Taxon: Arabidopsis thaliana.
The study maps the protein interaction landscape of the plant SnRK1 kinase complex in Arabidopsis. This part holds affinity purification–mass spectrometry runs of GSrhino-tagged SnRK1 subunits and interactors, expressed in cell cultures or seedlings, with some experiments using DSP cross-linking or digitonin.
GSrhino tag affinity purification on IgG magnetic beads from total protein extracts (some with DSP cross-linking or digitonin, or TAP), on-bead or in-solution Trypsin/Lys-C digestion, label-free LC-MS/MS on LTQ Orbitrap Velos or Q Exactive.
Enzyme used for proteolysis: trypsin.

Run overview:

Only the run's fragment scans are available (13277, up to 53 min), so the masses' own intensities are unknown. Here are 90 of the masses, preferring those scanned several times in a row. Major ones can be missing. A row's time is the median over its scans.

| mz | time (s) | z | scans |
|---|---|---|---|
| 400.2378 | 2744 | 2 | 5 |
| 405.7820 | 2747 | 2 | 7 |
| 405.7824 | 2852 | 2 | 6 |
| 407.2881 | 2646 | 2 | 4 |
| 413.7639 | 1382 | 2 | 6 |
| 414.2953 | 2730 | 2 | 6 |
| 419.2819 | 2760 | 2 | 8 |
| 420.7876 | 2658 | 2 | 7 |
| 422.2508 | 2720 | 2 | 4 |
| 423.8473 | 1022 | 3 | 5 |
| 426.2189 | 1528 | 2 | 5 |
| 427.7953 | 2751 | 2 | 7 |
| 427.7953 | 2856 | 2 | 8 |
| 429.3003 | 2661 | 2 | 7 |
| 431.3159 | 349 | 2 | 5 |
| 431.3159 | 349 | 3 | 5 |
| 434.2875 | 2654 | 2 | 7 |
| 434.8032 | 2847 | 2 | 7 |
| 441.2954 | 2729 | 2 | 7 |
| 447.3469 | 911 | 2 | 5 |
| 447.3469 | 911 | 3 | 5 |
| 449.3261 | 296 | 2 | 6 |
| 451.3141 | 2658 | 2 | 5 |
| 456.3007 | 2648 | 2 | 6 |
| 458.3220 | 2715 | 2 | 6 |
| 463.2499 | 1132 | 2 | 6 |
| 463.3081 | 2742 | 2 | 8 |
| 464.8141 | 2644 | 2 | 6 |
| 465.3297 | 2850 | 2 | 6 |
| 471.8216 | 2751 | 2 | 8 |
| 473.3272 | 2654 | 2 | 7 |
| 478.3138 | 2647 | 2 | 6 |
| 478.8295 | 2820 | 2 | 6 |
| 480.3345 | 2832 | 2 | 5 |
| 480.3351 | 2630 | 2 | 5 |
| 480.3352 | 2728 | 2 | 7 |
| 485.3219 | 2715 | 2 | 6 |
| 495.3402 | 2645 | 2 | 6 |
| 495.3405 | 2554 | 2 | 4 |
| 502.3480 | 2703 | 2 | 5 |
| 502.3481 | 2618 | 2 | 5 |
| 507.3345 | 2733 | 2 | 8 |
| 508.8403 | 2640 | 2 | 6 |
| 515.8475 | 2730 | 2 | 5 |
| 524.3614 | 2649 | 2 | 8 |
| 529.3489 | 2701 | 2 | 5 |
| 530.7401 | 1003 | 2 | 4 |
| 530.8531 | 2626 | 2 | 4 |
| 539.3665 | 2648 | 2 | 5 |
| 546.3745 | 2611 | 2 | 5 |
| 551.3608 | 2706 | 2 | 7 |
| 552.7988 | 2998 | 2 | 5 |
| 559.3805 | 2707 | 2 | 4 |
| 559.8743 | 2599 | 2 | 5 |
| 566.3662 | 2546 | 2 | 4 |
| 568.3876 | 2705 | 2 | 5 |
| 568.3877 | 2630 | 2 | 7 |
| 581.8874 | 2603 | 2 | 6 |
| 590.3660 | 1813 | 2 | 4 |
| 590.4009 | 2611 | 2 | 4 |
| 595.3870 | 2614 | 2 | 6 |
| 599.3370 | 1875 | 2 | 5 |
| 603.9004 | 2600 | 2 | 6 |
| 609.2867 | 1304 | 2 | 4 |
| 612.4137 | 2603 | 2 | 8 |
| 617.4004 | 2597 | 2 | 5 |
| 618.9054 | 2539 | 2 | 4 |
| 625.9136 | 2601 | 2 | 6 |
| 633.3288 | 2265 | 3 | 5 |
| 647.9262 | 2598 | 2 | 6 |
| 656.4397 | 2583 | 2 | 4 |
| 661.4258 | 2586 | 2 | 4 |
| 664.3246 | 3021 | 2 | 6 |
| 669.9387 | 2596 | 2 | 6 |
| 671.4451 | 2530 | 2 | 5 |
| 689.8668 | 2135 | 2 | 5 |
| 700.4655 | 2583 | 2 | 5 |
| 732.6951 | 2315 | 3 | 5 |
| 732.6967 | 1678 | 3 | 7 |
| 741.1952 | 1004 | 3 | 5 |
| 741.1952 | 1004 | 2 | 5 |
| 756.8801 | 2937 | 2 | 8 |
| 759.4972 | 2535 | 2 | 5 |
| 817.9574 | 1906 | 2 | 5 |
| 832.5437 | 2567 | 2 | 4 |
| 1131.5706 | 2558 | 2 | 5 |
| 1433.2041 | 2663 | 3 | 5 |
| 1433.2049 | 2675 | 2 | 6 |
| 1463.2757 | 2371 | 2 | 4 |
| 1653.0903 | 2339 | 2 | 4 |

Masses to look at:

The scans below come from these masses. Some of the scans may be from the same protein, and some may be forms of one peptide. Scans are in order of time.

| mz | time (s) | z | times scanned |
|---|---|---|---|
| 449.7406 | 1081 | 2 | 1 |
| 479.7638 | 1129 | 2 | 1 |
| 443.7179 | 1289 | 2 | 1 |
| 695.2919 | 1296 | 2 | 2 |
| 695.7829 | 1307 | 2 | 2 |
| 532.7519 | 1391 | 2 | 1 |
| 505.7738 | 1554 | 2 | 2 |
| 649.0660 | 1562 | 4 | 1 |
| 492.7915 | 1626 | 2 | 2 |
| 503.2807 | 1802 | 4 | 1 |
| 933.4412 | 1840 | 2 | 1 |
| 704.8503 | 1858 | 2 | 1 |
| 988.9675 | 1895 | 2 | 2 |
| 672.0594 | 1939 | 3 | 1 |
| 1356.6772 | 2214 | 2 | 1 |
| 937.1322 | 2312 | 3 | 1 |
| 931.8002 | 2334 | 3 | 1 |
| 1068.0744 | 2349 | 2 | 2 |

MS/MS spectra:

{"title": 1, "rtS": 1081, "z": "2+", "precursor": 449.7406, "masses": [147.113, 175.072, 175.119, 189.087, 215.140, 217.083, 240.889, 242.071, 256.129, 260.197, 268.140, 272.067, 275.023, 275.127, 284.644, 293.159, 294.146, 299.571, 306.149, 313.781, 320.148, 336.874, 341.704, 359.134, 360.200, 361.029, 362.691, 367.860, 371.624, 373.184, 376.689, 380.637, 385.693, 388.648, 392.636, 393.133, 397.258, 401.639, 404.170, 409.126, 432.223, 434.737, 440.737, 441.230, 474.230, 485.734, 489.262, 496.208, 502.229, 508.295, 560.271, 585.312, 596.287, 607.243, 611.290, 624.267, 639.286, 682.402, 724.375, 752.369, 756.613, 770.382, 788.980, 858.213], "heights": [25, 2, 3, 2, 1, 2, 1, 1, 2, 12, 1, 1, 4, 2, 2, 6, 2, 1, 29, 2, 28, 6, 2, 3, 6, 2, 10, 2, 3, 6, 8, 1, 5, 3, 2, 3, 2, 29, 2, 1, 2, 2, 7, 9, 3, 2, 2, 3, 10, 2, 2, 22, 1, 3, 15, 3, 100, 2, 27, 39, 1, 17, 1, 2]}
ID: SEREHIK
Confidence: strong
Source protein: Protein RRC1 (RRC1, Q9C5J3)
Explained peaks:
* 639.286 = b5
* 752.369 = b6
* 320.148 = b5++
* 724.375 = a6
* 147.113 = y1
* 611.290 = a5
* 260.197 = y2
* 502.229 = b4
* 441.230 = precursor-NH3++
* 376.689 = b6++
* 440.737 = precursor-H2O++
* 373.184 = b3
* 474.230 = a4
* 682.402 = y5
* 341.704 = y5++
* 508.295 = y4-H2O
* 397.258 = y3
* 217.083 = b2
* 189.087 = a2

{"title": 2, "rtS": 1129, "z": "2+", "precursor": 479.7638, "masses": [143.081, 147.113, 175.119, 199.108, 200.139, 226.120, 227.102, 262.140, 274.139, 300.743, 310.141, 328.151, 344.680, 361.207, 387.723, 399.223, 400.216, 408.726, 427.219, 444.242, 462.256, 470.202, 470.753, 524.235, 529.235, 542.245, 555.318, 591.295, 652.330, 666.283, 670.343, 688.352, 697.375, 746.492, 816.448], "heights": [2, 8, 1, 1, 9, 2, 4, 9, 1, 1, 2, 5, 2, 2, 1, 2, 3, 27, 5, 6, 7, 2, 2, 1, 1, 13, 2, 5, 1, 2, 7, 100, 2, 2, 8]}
ID: AAKPETVDK
Confidence: very strong
Source protein: Acyl carrier protein 2, chloroplastic (ACP2, P25701) (or a close relative)
Explained peaks:
* 688.352 = y6
* 408.726 = y7++
* 542.245 = int(PETVD)
* 262.140 = y2
* 200.139 = int(AK)
* 816.448 = y7
* 147.113 = y1
* 670.343 = y6-H2O
* 462.256 = y4
* 444.242 = y8++
* 427.219 = int(PETV)
* 328.151 = int(PET)
* 591.295 = y5
* 227.102 = int(PE)
* 400.216 = y7-NH3++
* 310.141 = int(PET-H2O)
* 344.680 = y6++
* 361.207 = y3
* 470.753 = precursor-H2O++
* 143.081 = b2
* 199.108 = int(PE-CO)

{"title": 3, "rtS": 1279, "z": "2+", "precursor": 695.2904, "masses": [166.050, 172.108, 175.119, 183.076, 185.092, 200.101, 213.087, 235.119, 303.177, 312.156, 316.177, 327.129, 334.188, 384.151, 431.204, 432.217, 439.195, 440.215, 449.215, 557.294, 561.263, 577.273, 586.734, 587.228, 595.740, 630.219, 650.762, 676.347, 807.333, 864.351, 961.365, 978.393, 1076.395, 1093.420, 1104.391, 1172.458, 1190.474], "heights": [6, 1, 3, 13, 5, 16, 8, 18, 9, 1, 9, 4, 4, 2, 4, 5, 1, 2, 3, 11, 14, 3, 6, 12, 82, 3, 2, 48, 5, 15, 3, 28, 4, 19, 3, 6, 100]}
ID: AQPDNGMDEEQR
Confidence: very strong
Source protein: Protein RRC1 (RRC1, Q9C5J3)
Explained peaks:
* 1190.474 = y10
* 595.740 = y10++
* 978.393 = y8
* 1093.420 = y9
* 200.101 = b2
* 864.351 = y7
* 561.263 = y4
* 183.076 = b2-NH3
* 587.228 = y10-NH3++
* 303.177 = y2
* 213.087 = int(PD)
* 1172.458 = y10-H2O
* 586.734 = y10-H2O++
* 432.217 = y3
* 807.333 = y6
* 185.092 = int(PD-CO)
* 327.129 = int(PDN)
* 1076.395 = y9-NH3
* 175.119 = y1
* 630.219 = int(PDNGMD)
* 961.365 = y8-NH3
* 650.762 = y11-H2O++
* 384.151 = int(PDNG)
* 172.108 = a2

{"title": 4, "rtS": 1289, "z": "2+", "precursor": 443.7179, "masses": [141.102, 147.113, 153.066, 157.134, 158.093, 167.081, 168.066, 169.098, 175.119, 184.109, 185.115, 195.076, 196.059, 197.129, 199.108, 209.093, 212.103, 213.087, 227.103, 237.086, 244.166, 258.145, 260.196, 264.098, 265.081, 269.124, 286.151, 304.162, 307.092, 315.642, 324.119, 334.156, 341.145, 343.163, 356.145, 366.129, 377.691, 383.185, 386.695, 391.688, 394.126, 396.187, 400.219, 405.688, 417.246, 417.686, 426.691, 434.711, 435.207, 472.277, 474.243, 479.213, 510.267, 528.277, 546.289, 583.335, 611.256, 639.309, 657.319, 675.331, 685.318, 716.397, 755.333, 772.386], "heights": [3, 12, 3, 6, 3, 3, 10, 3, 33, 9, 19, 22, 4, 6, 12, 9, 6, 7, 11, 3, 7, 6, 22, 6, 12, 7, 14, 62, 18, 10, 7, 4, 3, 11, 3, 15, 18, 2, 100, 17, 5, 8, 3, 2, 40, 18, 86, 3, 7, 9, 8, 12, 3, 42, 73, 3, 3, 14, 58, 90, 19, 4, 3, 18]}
ID: NPEEIER
Confidence: very strong
Source protein: Protein RRC1 (RRC1, Q9C5J3)
Explained peaks:
* 386.695 = y6++
* 675.331 = y5
* 546.289 = y4
* 304.162 = y2
* 657.319 = y5-H2O
* 528.277 = y4-H2O
* 417.246 = y3
* 175.119 = y1
* 195.076 = b2-NH3
* 772.386 = y6
* 377.691 = y6-H2O++
* 286.151 = y2-H2O
* 199.108 = int(PE-CO)
* 227.103 = int(PE)
* 184.109 = a2
* 209.093 = int(PE-H2O)
* 324.119 = b3-NH3
* 435.207 = precursor-NH3++
* 212.103 = b2
* 356.145 = int(PEE)
* 434.711 = precursor-H2O++
* 158.093 = y1-NH3
* 341.145 = b3
* 400.219 = y3-NH3

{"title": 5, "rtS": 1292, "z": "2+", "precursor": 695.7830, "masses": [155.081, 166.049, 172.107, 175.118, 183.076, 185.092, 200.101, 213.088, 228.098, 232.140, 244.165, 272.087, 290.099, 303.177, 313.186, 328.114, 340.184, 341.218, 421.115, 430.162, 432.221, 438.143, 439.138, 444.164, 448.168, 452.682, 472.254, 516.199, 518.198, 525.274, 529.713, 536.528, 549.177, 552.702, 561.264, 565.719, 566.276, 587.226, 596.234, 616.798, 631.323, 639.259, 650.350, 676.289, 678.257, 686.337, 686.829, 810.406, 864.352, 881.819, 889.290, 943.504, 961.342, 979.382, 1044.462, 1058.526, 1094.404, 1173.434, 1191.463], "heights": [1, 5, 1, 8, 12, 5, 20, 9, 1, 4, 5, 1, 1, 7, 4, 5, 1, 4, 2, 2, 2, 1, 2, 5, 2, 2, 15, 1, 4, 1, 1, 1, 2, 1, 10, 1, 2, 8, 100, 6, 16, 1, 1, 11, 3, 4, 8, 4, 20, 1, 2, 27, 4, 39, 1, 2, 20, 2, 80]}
Compared with scan 3, the neutral mass is about 0.99 Da heavier. The peaks in common include scan 3's b2, y1, y2, y3, y4 and y7. Shifted by that mass, divided by the ion's charge: that scan's y8 to 979.382, y9 to 1094.404, y10 to 1191.463, y10++ to 596.234.
ID: AQPDN(deam)GMDEEQR
Confidence: very strong
Source protein: Protein RRC1 (RRC1, Q9C5J3)
Explained peaks:
* 596.234 = y10++
* 1191.463 = y10
* 979.382 = y8
* 200.101 = b2
* 864.352 = y7
* 1094.404 = y9
* 183.076 = b2-NH3
* 676.289 = y5
* 561.264 = y4
* 213.088 = int(PD)
* 175.118 = y1
* 587.226 = y10-H2O++
* 303.177 = y2
* 185.092 = int(PD-CO)
* 328.114 = int(PDN(deam))
* 1173.434 = y10-H2O
* 432.221 = y3
* 172.107 = a2

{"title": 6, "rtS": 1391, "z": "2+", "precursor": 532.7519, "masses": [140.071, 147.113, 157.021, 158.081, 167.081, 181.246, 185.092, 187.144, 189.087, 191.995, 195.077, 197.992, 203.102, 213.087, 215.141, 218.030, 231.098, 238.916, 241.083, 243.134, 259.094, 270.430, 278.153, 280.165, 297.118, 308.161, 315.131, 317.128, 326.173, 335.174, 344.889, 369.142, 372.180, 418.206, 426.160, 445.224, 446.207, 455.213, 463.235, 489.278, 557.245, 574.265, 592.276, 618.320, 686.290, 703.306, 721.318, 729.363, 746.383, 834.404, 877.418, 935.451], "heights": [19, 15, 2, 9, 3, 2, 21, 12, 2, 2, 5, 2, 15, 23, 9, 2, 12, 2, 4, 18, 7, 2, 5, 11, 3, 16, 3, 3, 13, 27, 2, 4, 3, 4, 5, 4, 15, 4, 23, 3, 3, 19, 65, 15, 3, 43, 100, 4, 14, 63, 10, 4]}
ID: ETLEEQGMK
Confidence: very strong
Source protein: Protein RRC1 (RRC1, Q9C5J3)
Explained peaks:
* 721.318 = y6
* 592.276 = y5
* 834.404 = y7
* 703.306 = y6-H2O
* 335.174 = y3
* 463.235 = y4
* 213.087 = b2-H2O
* 574.265 = y5-H2O
* 243.134 = int(LE)
* 446.207 = y4-NH3
* 203.102 = a2
* 147.113 = y1
* 326.173 = b3-H2O
* 231.098 = b2
* 187.144 = int(TL-CO)
* 215.141 = int(TL)
* 259.094 = int(EE)
* 278.153 = y2
* 445.224 = y4-H2O
* 241.083 = int(EE-H2O)
* 455.213 = b4-H2O
* 935.451 = y8
* 317.128 = int(QGM)
* 372.180 = int(LEE)
* 315.131 = int(EQG)
* 297.118 = int(EQG-H2O)
Probable second peptide in the scan: STMQELNSR, 2+, precursor 533.25. Ions: b2 189.087, y4 489.278, y5 618.320, y6 746.383, y7 877.418

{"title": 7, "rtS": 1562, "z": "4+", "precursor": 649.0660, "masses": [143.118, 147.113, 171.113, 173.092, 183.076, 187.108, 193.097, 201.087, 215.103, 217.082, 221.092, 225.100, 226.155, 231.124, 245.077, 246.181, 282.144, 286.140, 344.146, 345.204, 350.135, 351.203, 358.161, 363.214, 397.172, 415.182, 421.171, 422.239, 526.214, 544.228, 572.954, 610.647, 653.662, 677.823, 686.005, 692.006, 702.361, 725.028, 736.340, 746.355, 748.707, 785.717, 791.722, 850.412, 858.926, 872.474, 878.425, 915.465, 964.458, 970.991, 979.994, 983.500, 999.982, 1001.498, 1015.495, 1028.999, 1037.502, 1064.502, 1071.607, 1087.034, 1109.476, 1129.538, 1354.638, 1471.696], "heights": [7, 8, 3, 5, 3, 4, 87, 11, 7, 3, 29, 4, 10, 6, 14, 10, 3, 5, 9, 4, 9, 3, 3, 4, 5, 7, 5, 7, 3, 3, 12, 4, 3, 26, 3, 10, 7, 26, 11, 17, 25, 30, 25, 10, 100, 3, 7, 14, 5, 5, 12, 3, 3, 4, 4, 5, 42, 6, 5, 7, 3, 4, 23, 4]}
ID: GYEAVDEIPKHPQNHSTWEEVK
Confidence: very strong
Source protein: Protein RRC1 (RRC1, Q9C5J3)
Explained peaks:
* 858.926 = y14++
* 193.097 = a2
* 1037.502 = y17++
* 221.092 = b2
* 725.028 = y18+++
* 677.823 = y11++
* 748.707 = y19+++
* 791.722 = y20+++
* 1354.638 = y11
* 746.355 = y12++
* 915.465 = y15++
* 245.077 = int(DE)
* 572.954 = y14+++
* 979.994 = y16++
* 201.087 = int(EA)
* 226.155 = int(PK)
* 850.412 = y14-NH3++
* 692.006 = y17+++
* 246.181 = y2
* 350.135 = b3
* 344.146 = int(VDE)
* 147.113 = y1
* 1087.034 = y18++
* 215.103 = int(VD)
* 143.118 = int(AV-CO)
* 878.425 = y7
* 415.182 = int(EAVD)
* 970.991 = y16-H2O++
* 173.092 = int(EA-CO)
* 1028.999 = y17-NH3++
* 286.140 = int(AVD)
* 421.171 = b4
* 187.108 = int(VD-CO)
* 610.647 = y15+++
* 1129.538 = y9
* 225.100 = int(HS)
* 363.214 = int(PKH)
* 171.113 = int(AV)
* 653.662 = y16+++
* 358.161 = int(DEI)
* 217.082 = int(DE-CO)
* 183.076 = int(EA-H2O)

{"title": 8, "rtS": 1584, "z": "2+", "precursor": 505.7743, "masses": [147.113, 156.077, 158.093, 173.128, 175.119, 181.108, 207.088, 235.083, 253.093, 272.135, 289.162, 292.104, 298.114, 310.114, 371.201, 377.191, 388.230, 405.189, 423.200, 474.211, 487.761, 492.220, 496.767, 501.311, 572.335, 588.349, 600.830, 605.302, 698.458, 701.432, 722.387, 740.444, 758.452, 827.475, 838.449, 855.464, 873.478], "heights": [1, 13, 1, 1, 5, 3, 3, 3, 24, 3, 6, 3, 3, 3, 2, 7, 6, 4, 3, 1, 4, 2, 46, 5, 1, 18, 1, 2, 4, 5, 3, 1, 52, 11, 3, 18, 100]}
ID: HN(deam)GLSLVGGR
Confidence: very strong
Source protein: Protein RRC1 (RRC1, Q9C5J3)
Explained peaks:
* 873.478 = y9
* 758.452 = y8
* 496.767 = precursor-H2O++
* 253.093 = b2
* 855.464 = y9-H2O
* 588.349 = y6
* 289.162 = y3
* 388.230 = y4
* 501.311 = y5
* 701.432 = y7
* 175.119 = y1
* 405.189 = b4-H2O
* 272.135 = y3-NH3
* 235.083 = b2-H2O
* 423.200 = b4
* 310.114 = b3
* 722.387 = b7
* 292.104 = b3-H2O
* 492.220 = b5-H2O
* 371.201 = y4-NH3
* 605.302 = b6-H2O
* 740.444 = y8-H2O
* 158.093 = y1-NH3

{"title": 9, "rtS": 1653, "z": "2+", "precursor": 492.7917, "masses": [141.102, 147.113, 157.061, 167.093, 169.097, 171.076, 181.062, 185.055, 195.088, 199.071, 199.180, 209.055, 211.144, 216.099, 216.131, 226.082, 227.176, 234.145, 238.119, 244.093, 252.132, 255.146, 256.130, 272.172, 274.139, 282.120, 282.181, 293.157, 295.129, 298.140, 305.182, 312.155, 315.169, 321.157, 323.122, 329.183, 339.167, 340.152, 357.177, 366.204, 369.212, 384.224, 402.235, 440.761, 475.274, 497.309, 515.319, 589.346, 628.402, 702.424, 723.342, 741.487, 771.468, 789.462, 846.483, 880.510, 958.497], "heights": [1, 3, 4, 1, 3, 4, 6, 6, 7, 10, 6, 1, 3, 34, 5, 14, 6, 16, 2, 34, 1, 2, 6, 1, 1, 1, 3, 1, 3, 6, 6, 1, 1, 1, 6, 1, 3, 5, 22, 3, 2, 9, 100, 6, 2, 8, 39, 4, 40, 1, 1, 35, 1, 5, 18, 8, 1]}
ID: NELILPASK
Confidence: very strong
Source protein: Protein RRC1 (RRC1, Q9C5J3)
Explained peaks:
* 402.235 = y4
* 628.402 = y6
* 515.319 = y5
* 741.487 = y7
* 244.093 = b2
* 216.099 = a2
* 357.177 = b3
* 234.145 = y2
* 226.082 = b2-H2O
* 384.224 = y4-H2O
* 497.309 = y5-H2O
* 256.130 = int(PAS)
* 199.180 = int(LI-CO)
* 227.176 = int(LI)
* 305.182 = y3
* 340.152 = b3-NH3
* 216.131 = y2-H2O
* 282.181 = int(LPA)
* 169.097 = int(PA)
* 147.113 = y1
* 339.167 = b3-H2O
* 211.144 = int(LP)
* 369.212 = int(LPAS)
* 238.119 = int(PAS-H2O)
* 329.183 = a3
* 141.102 = int(PA-CO)
Probable second peptide in the scan: HGSLGFLPR, 2+, precursor 492.28. Ions: b2 195.088, y2 272.172, b3 282.120, y5 589.346, y7 789.462, y8 846.483

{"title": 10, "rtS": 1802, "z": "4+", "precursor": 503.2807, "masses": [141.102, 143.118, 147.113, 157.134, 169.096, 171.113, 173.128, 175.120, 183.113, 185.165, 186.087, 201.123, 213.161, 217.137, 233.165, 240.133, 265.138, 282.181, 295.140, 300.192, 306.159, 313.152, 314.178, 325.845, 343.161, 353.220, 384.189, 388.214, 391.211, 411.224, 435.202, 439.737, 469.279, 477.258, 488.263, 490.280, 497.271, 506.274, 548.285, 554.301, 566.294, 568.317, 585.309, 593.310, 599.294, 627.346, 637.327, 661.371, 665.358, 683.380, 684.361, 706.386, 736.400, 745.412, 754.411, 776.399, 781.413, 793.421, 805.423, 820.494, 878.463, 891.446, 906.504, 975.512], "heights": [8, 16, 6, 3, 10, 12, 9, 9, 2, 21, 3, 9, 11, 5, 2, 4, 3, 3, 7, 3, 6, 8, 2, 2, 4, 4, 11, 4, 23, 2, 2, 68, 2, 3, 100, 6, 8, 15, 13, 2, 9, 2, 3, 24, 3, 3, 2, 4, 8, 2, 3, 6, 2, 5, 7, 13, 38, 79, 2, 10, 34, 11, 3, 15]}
ID: AVSLPSQALPAPPPGHMAIR
Confidence: very strong
Source protein: Protein RRC1 (RRC1, Q9C5J3)
Explained peaks:
* 488.263 = y9++
* 439.737 = y8++
* 781.413 = y7
* 878.463 = y8
* 391.211 = y7++
* 143.118 = a2
* 975.512 = y9
* 171.113 = b2
* 384.189 = int(PSQA)
* 169.096 = int(PA)
* 175.120 = y1
* 201.123 = int(SL)
* 173.128 = int(SL-CO)
* 497.271 = int(PSQAL)
* 141.102 = int(PA-CO)
* 665.358 = b7-H2O
* 313.152 = int(PSQ)
* 754.411 = b8
* 295.140 = int(PSQ-H2O)
* 490.280 = y4
* 240.133 = b3-H2O
* 353.220 = b4-H2O
* 282.181 = int(ALP)
* 684.361 = y6
* 627.346 = y5
* 325.845 = y9+++
* 683.380 = b7
* 736.400 = b8-H2O
* 183.113 = int(SL-H2O)
* 314.178 = y5++
Probable second peptide in the scan: VLSLSPSFR, 2+, precursor 503.29. Ions: b2 213.161, b3 300.192, y4 506.274, y6 706.386, y7 793.421, y8 906.504

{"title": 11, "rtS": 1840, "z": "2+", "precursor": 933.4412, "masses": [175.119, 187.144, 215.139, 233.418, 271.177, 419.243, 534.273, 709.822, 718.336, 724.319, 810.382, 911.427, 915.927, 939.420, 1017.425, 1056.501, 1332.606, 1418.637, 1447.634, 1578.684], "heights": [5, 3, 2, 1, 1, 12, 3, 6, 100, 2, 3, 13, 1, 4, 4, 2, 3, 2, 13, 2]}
ID: TLTDPQRDEFEDMLR
Confidence: very strong
Source protein: Protein RRC1 (RRC1, Q9C5J3)
Explained peaks:
* 718.336 = y11++
* 1447.634 = b12
* 419.243 = y3
* 709.822 = y11-NH3++
* 175.119 = y1
* 939.420 = y7
* 534.273 = y4
* 810.382 = y6
* 187.144 = a2
* 1332.606 = b11
* 1418.637 = y11-NH3
* 1578.684 = b13
* 724.319 = b12++
* 1056.501 = b9
* 215.139 = b2
* 271.177 = y2-NH3

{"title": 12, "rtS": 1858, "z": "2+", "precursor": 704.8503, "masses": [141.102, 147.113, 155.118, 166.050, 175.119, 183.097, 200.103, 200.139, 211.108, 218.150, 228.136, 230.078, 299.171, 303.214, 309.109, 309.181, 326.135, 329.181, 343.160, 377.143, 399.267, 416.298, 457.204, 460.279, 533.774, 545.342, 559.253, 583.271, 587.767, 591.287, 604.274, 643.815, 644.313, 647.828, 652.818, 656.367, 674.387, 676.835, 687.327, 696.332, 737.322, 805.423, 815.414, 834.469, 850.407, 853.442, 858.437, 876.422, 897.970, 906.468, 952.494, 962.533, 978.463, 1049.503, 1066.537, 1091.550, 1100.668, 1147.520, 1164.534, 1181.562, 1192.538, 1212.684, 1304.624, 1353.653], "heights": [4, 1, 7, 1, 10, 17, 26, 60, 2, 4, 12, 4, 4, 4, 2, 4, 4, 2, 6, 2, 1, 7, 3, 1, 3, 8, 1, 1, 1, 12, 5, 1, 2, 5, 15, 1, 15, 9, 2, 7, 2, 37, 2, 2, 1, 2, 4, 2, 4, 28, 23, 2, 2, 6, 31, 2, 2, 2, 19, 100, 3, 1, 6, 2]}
ID: NIDNFMEELKR
Confidence: very strong
Source protein: Protein RRC1 (RRC1, Q9C5J3)
Explained peaks:
* 1181.562 = y9
* 200.139 = a2
* 805.423 = y6
* 1066.537 = y8
* 952.494 = y7
* 1164.534 = y9-NH3
* 674.387 = y5
* 228.136 = b2
* 591.287 = y9++
* 175.119 = y1
* 545.342 = y4
* 416.298 = y3
* 696.332 = precursor-NH3++
* 343.160 = b3
* 1049.503 = y8-NH3
* 604.274 = b5
* 647.828 = y10++
* 230.078 = int(DN)
* 303.214 = y2
* 326.135 = b3-NH3
* 533.774 = y8++
* 457.204 = b4
* 211.108 = b2-NH3
* 329.181 = y5-NH3++
* 656.367 = y5-H2O
Probable second peptide in the scan: AQVPGTTQDHLQIFNIEAK, 3+, precursor 704.04. Ions: y1 147.113, b2 200.103, y2 218.150, b3 299.171, y4 460.279, y7 834.469, y8 962.533

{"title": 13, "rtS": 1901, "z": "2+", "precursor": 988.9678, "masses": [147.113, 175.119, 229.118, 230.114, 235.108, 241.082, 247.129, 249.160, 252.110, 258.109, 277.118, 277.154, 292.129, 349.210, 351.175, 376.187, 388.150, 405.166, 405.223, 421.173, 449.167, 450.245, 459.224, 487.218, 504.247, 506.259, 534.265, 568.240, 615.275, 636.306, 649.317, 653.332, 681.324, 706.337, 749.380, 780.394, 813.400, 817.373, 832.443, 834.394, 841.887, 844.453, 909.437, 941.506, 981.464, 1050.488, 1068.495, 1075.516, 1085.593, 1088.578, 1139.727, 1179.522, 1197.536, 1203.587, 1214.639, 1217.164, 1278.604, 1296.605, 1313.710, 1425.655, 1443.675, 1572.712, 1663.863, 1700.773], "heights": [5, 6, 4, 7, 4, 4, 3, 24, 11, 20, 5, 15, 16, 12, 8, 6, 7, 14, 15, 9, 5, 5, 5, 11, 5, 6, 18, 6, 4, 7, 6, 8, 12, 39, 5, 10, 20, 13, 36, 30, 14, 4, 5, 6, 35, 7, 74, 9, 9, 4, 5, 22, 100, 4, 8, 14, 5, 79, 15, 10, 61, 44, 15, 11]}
ID: LYQEFVESFQGDNATTK
Confidence: very strong
Source protein: Protein RRC1 (RRC1, Q9C5J3)
Explained peaks:
* 1197.536 = y11
* 1296.605 = y12
* 1068.495 = y10
* 1443.675 = y13
* 1572.712 = y14
* 706.337 = y7
* 981.464 = y9
* 834.394 = y8
* 249.160 = a2
* 1179.522 = y11-H2O
* 258.109 = int(QE)
* 292.129 = int(YQ)
* 277.154 = b2
* 841.887 = y15-H2O++
* 817.373 = y8-NH3
* 681.324 = b5
* 349.210 = y3
* 1700.773 = y15
* 780.394 = b6
* 421.173 = int(YQE)
* 653.332 = a5
* 1050.488 = y10-H2O
* 230.114 = int(QE-CO)
* 376.187 = int(EFV)
* 568.240 = int(YQEF)
* 649.317 = y6
* 1278.604 = y12-H2O
* 504.247 = int(QEFV)
* 277.118 = int(EF)
* 909.437 = b7
* 147.113 = y1
* 235.108 = int(SF)
* 229.118 = int(VE)

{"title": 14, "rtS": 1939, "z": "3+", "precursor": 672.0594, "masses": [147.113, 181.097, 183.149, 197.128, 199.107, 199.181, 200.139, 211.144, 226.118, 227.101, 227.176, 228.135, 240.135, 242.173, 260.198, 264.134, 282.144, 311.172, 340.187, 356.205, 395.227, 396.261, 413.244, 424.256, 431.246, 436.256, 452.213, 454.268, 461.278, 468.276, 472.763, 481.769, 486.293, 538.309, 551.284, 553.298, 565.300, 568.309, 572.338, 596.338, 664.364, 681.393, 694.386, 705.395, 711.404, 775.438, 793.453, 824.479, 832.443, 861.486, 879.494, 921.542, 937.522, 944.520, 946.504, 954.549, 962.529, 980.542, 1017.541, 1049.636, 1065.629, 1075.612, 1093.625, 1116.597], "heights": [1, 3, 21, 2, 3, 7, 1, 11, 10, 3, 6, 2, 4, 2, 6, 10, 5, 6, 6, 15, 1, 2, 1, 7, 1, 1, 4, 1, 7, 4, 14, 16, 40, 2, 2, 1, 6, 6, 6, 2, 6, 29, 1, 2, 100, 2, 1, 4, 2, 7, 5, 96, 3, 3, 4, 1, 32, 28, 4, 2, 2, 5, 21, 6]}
ID: KEPVNLPTTIPIPQPELK
Confidence: very strong
Source protein: Protein RRC1 (RRC1, Q9C5J3)
Explained peaks:
* 711.404 = y6
* 921.542 = y8
* 486.293 = y4
* 962.529 = b9-H2O
* 681.393 = b6
* 980.542 = b9
* 183.149 = int(LP-CO)
* 1093.625 = b10
* 481.769 = b9-H2O++
* 356.205 = y6++
* 211.144 = int(LP)
* 226.118 = int(PQ)
* 861.486 = b8-H2O
* 461.278 = y8++
* 424.256 = int(PVNL)
* 664.364 = b6-NH3
* 340.187 = int(PEL)
* 568.309 = b5
* 311.172 = int(PVN)
* 260.198 = y2
* 565.300 = int(PQPEL)
* 1075.612 = b10-H2O
* 879.494 = b8
* 452.213 = int(PQPE)
* 240.135 = b2-H2O
* 181.097 = int(PT-H2O)
* 199.107 = int(PT)
* 227.101 = int(EP)
* 228.135 = int(NL)
* 197.128 = int(PV)
* 538.309 = b10-H2O++
* 551.284 = b5-NH3
* 596.338 = y5-H2O
* 1065.629 = a10
* 436.256 = b4-H2O
* 147.113 = y1
* 431.246 = b8-H2O++
* 200.139 = int(NL-CO)
* 454.268 = b4

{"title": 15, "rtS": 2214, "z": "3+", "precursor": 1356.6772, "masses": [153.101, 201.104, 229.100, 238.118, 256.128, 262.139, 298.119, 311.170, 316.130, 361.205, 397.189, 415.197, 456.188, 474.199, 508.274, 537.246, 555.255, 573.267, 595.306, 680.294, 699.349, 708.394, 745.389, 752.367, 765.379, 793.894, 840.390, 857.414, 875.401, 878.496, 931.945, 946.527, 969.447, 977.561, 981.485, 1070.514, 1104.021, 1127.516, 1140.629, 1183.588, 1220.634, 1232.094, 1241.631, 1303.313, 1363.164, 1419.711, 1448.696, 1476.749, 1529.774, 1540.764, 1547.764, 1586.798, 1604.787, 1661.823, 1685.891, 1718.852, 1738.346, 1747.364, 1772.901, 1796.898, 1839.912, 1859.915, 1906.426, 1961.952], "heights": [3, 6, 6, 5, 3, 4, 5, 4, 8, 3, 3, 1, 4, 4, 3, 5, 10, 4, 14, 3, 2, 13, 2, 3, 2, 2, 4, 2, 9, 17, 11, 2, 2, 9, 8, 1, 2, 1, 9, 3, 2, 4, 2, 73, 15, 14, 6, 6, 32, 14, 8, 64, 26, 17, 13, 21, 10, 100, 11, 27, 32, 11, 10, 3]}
ID: GTPMSVGNLEELIDENHAIVSSSVGPEYYVGILSFVDK as its M+2 isotope
Confidence: very strong
Source protein: 26S proteasome regulatory subunit 4 homolog A (RPT2A, Q9SZD4) (or a close relative)
Explained peaks:
* 1747.364 = y32++
* 1303.313 = y36+++
* 1586.798 = y14
* 1529.774 = y13
* 1796.898 = y33++
* 1718.852 = y31++
* 878.496 = y8
* 1661.823 = y30++
* 1363.164 = y25++
* 1540.764 = y28++
* 595.306 = y5
* 1419.711 = y26++
* 708.394 = y6
* 1772.901 = y16
* 1859.915 = y17
* 1738.346 = y32-H2O++
* 555.255 = b6-H2O
* 1140.629 = y10
* 977.561 = y9
* 316.130 = int(PMS)
* 201.104 = int(PM-CO)
* 229.100 = int(PM)
* 298.119 = int(PMS-H2O)
* 238.118 = b3-H2O
* 474.199 = b5
* 456.188 = b5-H2O
* 573.267 = b6
* 1232.094 = b24-NH3++
* 840.390 = b9-NH3
* 262.139 = y2
* 508.274 = y4
* 361.205 = y3
* 256.128 = b3
* 857.414 = b9
* 1104.021 = b21++
* 415.197 = int(PMSV)

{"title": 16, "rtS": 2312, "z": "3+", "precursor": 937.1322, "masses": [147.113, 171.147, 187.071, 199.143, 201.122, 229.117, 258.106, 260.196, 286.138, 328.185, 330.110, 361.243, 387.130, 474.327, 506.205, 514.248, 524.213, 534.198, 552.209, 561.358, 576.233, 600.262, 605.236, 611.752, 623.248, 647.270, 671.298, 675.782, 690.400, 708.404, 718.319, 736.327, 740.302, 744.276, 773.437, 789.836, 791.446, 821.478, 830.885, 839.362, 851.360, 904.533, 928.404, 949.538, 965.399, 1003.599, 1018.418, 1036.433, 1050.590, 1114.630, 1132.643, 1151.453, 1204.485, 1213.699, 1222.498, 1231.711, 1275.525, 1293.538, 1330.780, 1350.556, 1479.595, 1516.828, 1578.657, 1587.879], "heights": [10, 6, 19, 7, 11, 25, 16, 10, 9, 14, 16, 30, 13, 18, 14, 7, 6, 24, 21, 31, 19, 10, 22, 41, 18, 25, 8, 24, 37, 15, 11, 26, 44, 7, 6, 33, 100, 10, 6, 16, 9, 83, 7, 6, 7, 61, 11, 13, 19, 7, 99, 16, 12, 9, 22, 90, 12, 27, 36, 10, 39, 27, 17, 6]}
ID: EAM(ox)GFALDNADAAGEVVEVLTESLTLK
Confidence: very strong
Source protein: Protein RRC1 (RRC1, Q9C5J3)
Explained peaks:
* 791.446 = y7
* 1132.643 = y10
* 1231.711 = y11
* 904.533 = y8
* 1003.599 = y9
* 1479.595 = b15
* 690.400 = y6
* 1330.780 = y12
* 561.358 = y5
* 361.243 = y3
* 1516.828 = y14
* 1293.538 = b13
* 736.327 = b7
* 229.117 = int(LD)
* 534.198 = b5-H2O
* 605.236 = b6-H2O
* 1222.498 = b12
* 552.209 = b5
* 187.071 = int(AD)
* 623.248 = b6
* 474.327 = y4
* 1578.657 = b16
* 330.110 = b3-H2O
* 258.106 = int(ADA)
* 1151.453 = b11
* 328.185 = int(EVV)
* 387.130 = b4-H2O
* 1036.433 = b10
* 1275.525 = b13-H2O
* 1204.485 = b12-H2O
* 718.319 = b7-H2O
* 1018.418 = b10-H2O
* 201.122 = int(SL)
* 1350.556 = b14
* 147.113 = y1
* 260.196 = y2
* 1213.699 = y11-H2O
* 851.360 = b8
* 286.138 = int(GEV)
* 199.143 = int(VV)
* 965.399 = b9
* 1114.630 = y10-H2O
* 1587.879 = y15
* 773.437 = y7-H2O
* 171.147 = int(VV-CO)
* 524.213 = a5

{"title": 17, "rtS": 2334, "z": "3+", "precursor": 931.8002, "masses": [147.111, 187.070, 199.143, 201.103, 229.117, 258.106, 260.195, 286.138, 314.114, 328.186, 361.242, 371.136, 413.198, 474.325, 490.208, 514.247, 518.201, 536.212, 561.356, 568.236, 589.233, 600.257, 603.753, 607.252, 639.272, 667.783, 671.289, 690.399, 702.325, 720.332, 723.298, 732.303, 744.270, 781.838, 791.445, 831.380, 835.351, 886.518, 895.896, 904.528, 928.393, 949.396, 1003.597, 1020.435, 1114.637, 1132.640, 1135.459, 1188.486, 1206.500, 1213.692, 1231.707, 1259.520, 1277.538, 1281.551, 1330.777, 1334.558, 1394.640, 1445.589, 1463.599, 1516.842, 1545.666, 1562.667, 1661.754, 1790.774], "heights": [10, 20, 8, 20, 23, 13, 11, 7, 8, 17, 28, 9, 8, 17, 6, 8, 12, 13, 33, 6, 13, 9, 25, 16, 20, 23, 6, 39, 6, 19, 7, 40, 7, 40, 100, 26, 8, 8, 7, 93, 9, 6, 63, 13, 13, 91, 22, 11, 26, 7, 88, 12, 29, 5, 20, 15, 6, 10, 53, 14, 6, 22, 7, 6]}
Relative to scan 16, this peptide measures about 16.00 Da lighter. Shared peaks include that scan's y6, y7, y8, y9, y10, y11, y12 and y14. Shifted by that mass: scan 16's b5 to 536.212, b6 to 607.252, b7 to 720.332, b8 to 835.351, b9 to 949.396.
ID: EAMGFALDNADAAGEVVEVLTESLTLK
Confidence: very strong
Source protein: Protein RRC1 (RRC1, Q9C5J3)
Explained peaks:
* 791.445 = y7
* 904.528 = y8
* 1132.640 = y10
* 1231.707 = y11
* 1003.597 = y9
* 1463.599 = b15
* 690.399 = y6
* 561.356 = y5
* 1277.538 = b13
* 361.242 = y3
* 1206.500 = b12
* 229.117 = int(LD)
* 1562.667 = b16
* 1135.459 = b11
* 1330.777 = y12
* 187.070 = int(AD)
* 720.332 = b7
* 474.325 = y4
* 328.186 = int(EVV)
* 607.252 = b6
* 1334.558 = b14
* 1516.842 = y14
* 1114.637 = y10-H2O
* 1020.435 = b10
* 536.212 = b5
* 589.233 = b6-H2O
* 258.106 = int(ADA)
* 518.201 = b5-H2O
* 1259.520 = b13-H2O
* 260.195 = y2
* 1188.486 = b12-H2O
* 1445.589 = b15-H2O
* 147.111 = y1
* 371.136 = b4-H2O
* 314.114 = b3-H2O
* 199.143 = int(VV)
* 886.518 = y8-H2O
* 835.351 = b8
* 286.138 = int(GEV)
* 1213.692 = y11-H2O
* 702.325 = b7-H2O
* 949.396 = b9
* 1790.774 = b18

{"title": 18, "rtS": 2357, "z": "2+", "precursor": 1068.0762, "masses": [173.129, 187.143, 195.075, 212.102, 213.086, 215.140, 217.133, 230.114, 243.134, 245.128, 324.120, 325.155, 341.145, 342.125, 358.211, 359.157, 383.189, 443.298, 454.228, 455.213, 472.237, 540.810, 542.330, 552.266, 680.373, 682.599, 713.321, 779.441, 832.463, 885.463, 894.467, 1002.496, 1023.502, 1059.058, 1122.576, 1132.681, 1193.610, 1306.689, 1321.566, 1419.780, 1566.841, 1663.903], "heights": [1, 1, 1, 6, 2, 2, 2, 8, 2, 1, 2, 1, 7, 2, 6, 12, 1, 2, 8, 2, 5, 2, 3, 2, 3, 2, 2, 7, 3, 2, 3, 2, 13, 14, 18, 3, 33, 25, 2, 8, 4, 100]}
ID: QTELPFLLAVEDVFSITGR
Confidence: very strong
Source protein: Elongation factor Tu, chloroplastic (TUFA, P17745)
Explained peaks:
* 1663.903 = y15
* 1193.610 = y11
* 1306.689 = y12
* 1122.576 = y10
* 1059.058 = precursor-H2O++
* 1023.502 = y9
* 359.157 = b3
* 454.228 = b4-H2O
* 230.114 = b2
* 1419.780 = y13
* 779.441 = y7
* 341.145 = b3-H2O
* 358.211 = int(LPF)
* 212.102 = b2-H2O
* 472.237 = b4
* 1566.841 = y14
* 832.463 = y15++
* 680.373 = y6
* 894.467 = y8
* 542.330 = int(PFLLA)
* 243.134 = int(EL)
* 455.213 = b4-NH3
* 217.133 = int(PF-CO)
* 552.266 = b5-NH3
* 342.125 = b3-NH3
* 215.140 = int(IT)
* 213.086 = b2-NH3
* 245.128 = int(PF)
* 187.143 = int(IT-CO)

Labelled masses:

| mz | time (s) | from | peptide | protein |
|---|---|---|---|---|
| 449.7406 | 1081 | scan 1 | SEREHIK | RRC1 |
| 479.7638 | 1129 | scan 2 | AAKPETVDK | ACP2 (or a close relative) |
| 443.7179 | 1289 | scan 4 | NPEEIER | RRC1 |
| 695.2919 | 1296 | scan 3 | AQPDNGMDEEQR | RRC1 |
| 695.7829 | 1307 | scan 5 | AQPDN(deam)GMDEEQR | RRC1 |
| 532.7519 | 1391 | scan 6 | ETLEEQGMK | RRC1 |
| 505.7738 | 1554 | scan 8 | HN(deam)GLSLVGGR | RRC1 |
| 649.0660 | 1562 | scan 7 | GYEAVDEIPKHPQNHSTWEEVK | RRC1 |
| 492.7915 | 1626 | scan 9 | NELILPASK | RRC1 |
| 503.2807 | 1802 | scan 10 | AVSLPSQALPAPPPGHMAIR | RRC1 |
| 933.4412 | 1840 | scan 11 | TLTDPQRDEFEDMLR | RRC1 |
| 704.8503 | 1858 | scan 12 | NIDNFMEELKR | RRC1 |
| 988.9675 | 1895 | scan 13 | LYQEFVESFQGDNATTK | RRC1 |
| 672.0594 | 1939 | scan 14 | KEPVNLPTTIPIPQPELK | RRC1 |
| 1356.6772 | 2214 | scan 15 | GTPMSVGNLEELIDENHAIVSSSVGPEYYVGILSFVDK as its M+2 isotope | RPT2A (or a close relative) |
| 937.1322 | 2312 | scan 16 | EAM(ox)GFALDNADAAGEVVEVLTESLTLK | RRC1 |
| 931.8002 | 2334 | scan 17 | EAMGFALDNADAAGEVVEVLTESLTLK | RRC1 |
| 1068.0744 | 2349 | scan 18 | QTELPFLLAVEDVFSITGR | TUFA |

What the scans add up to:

- Scans 1, 3, 4, 5, 6, 7, 8, 9, 10, 11, 12, 13, 14, 16 and 17: 13 peptides of Protein RRC1 (RRC1, Q9C5J3). These scans cover residues 34-50, 121-131, 260-279, 436-450, 461-487, 645-654, 672-700, 709-726, 734-742, 785-796 and 811-826 of its 946 residues.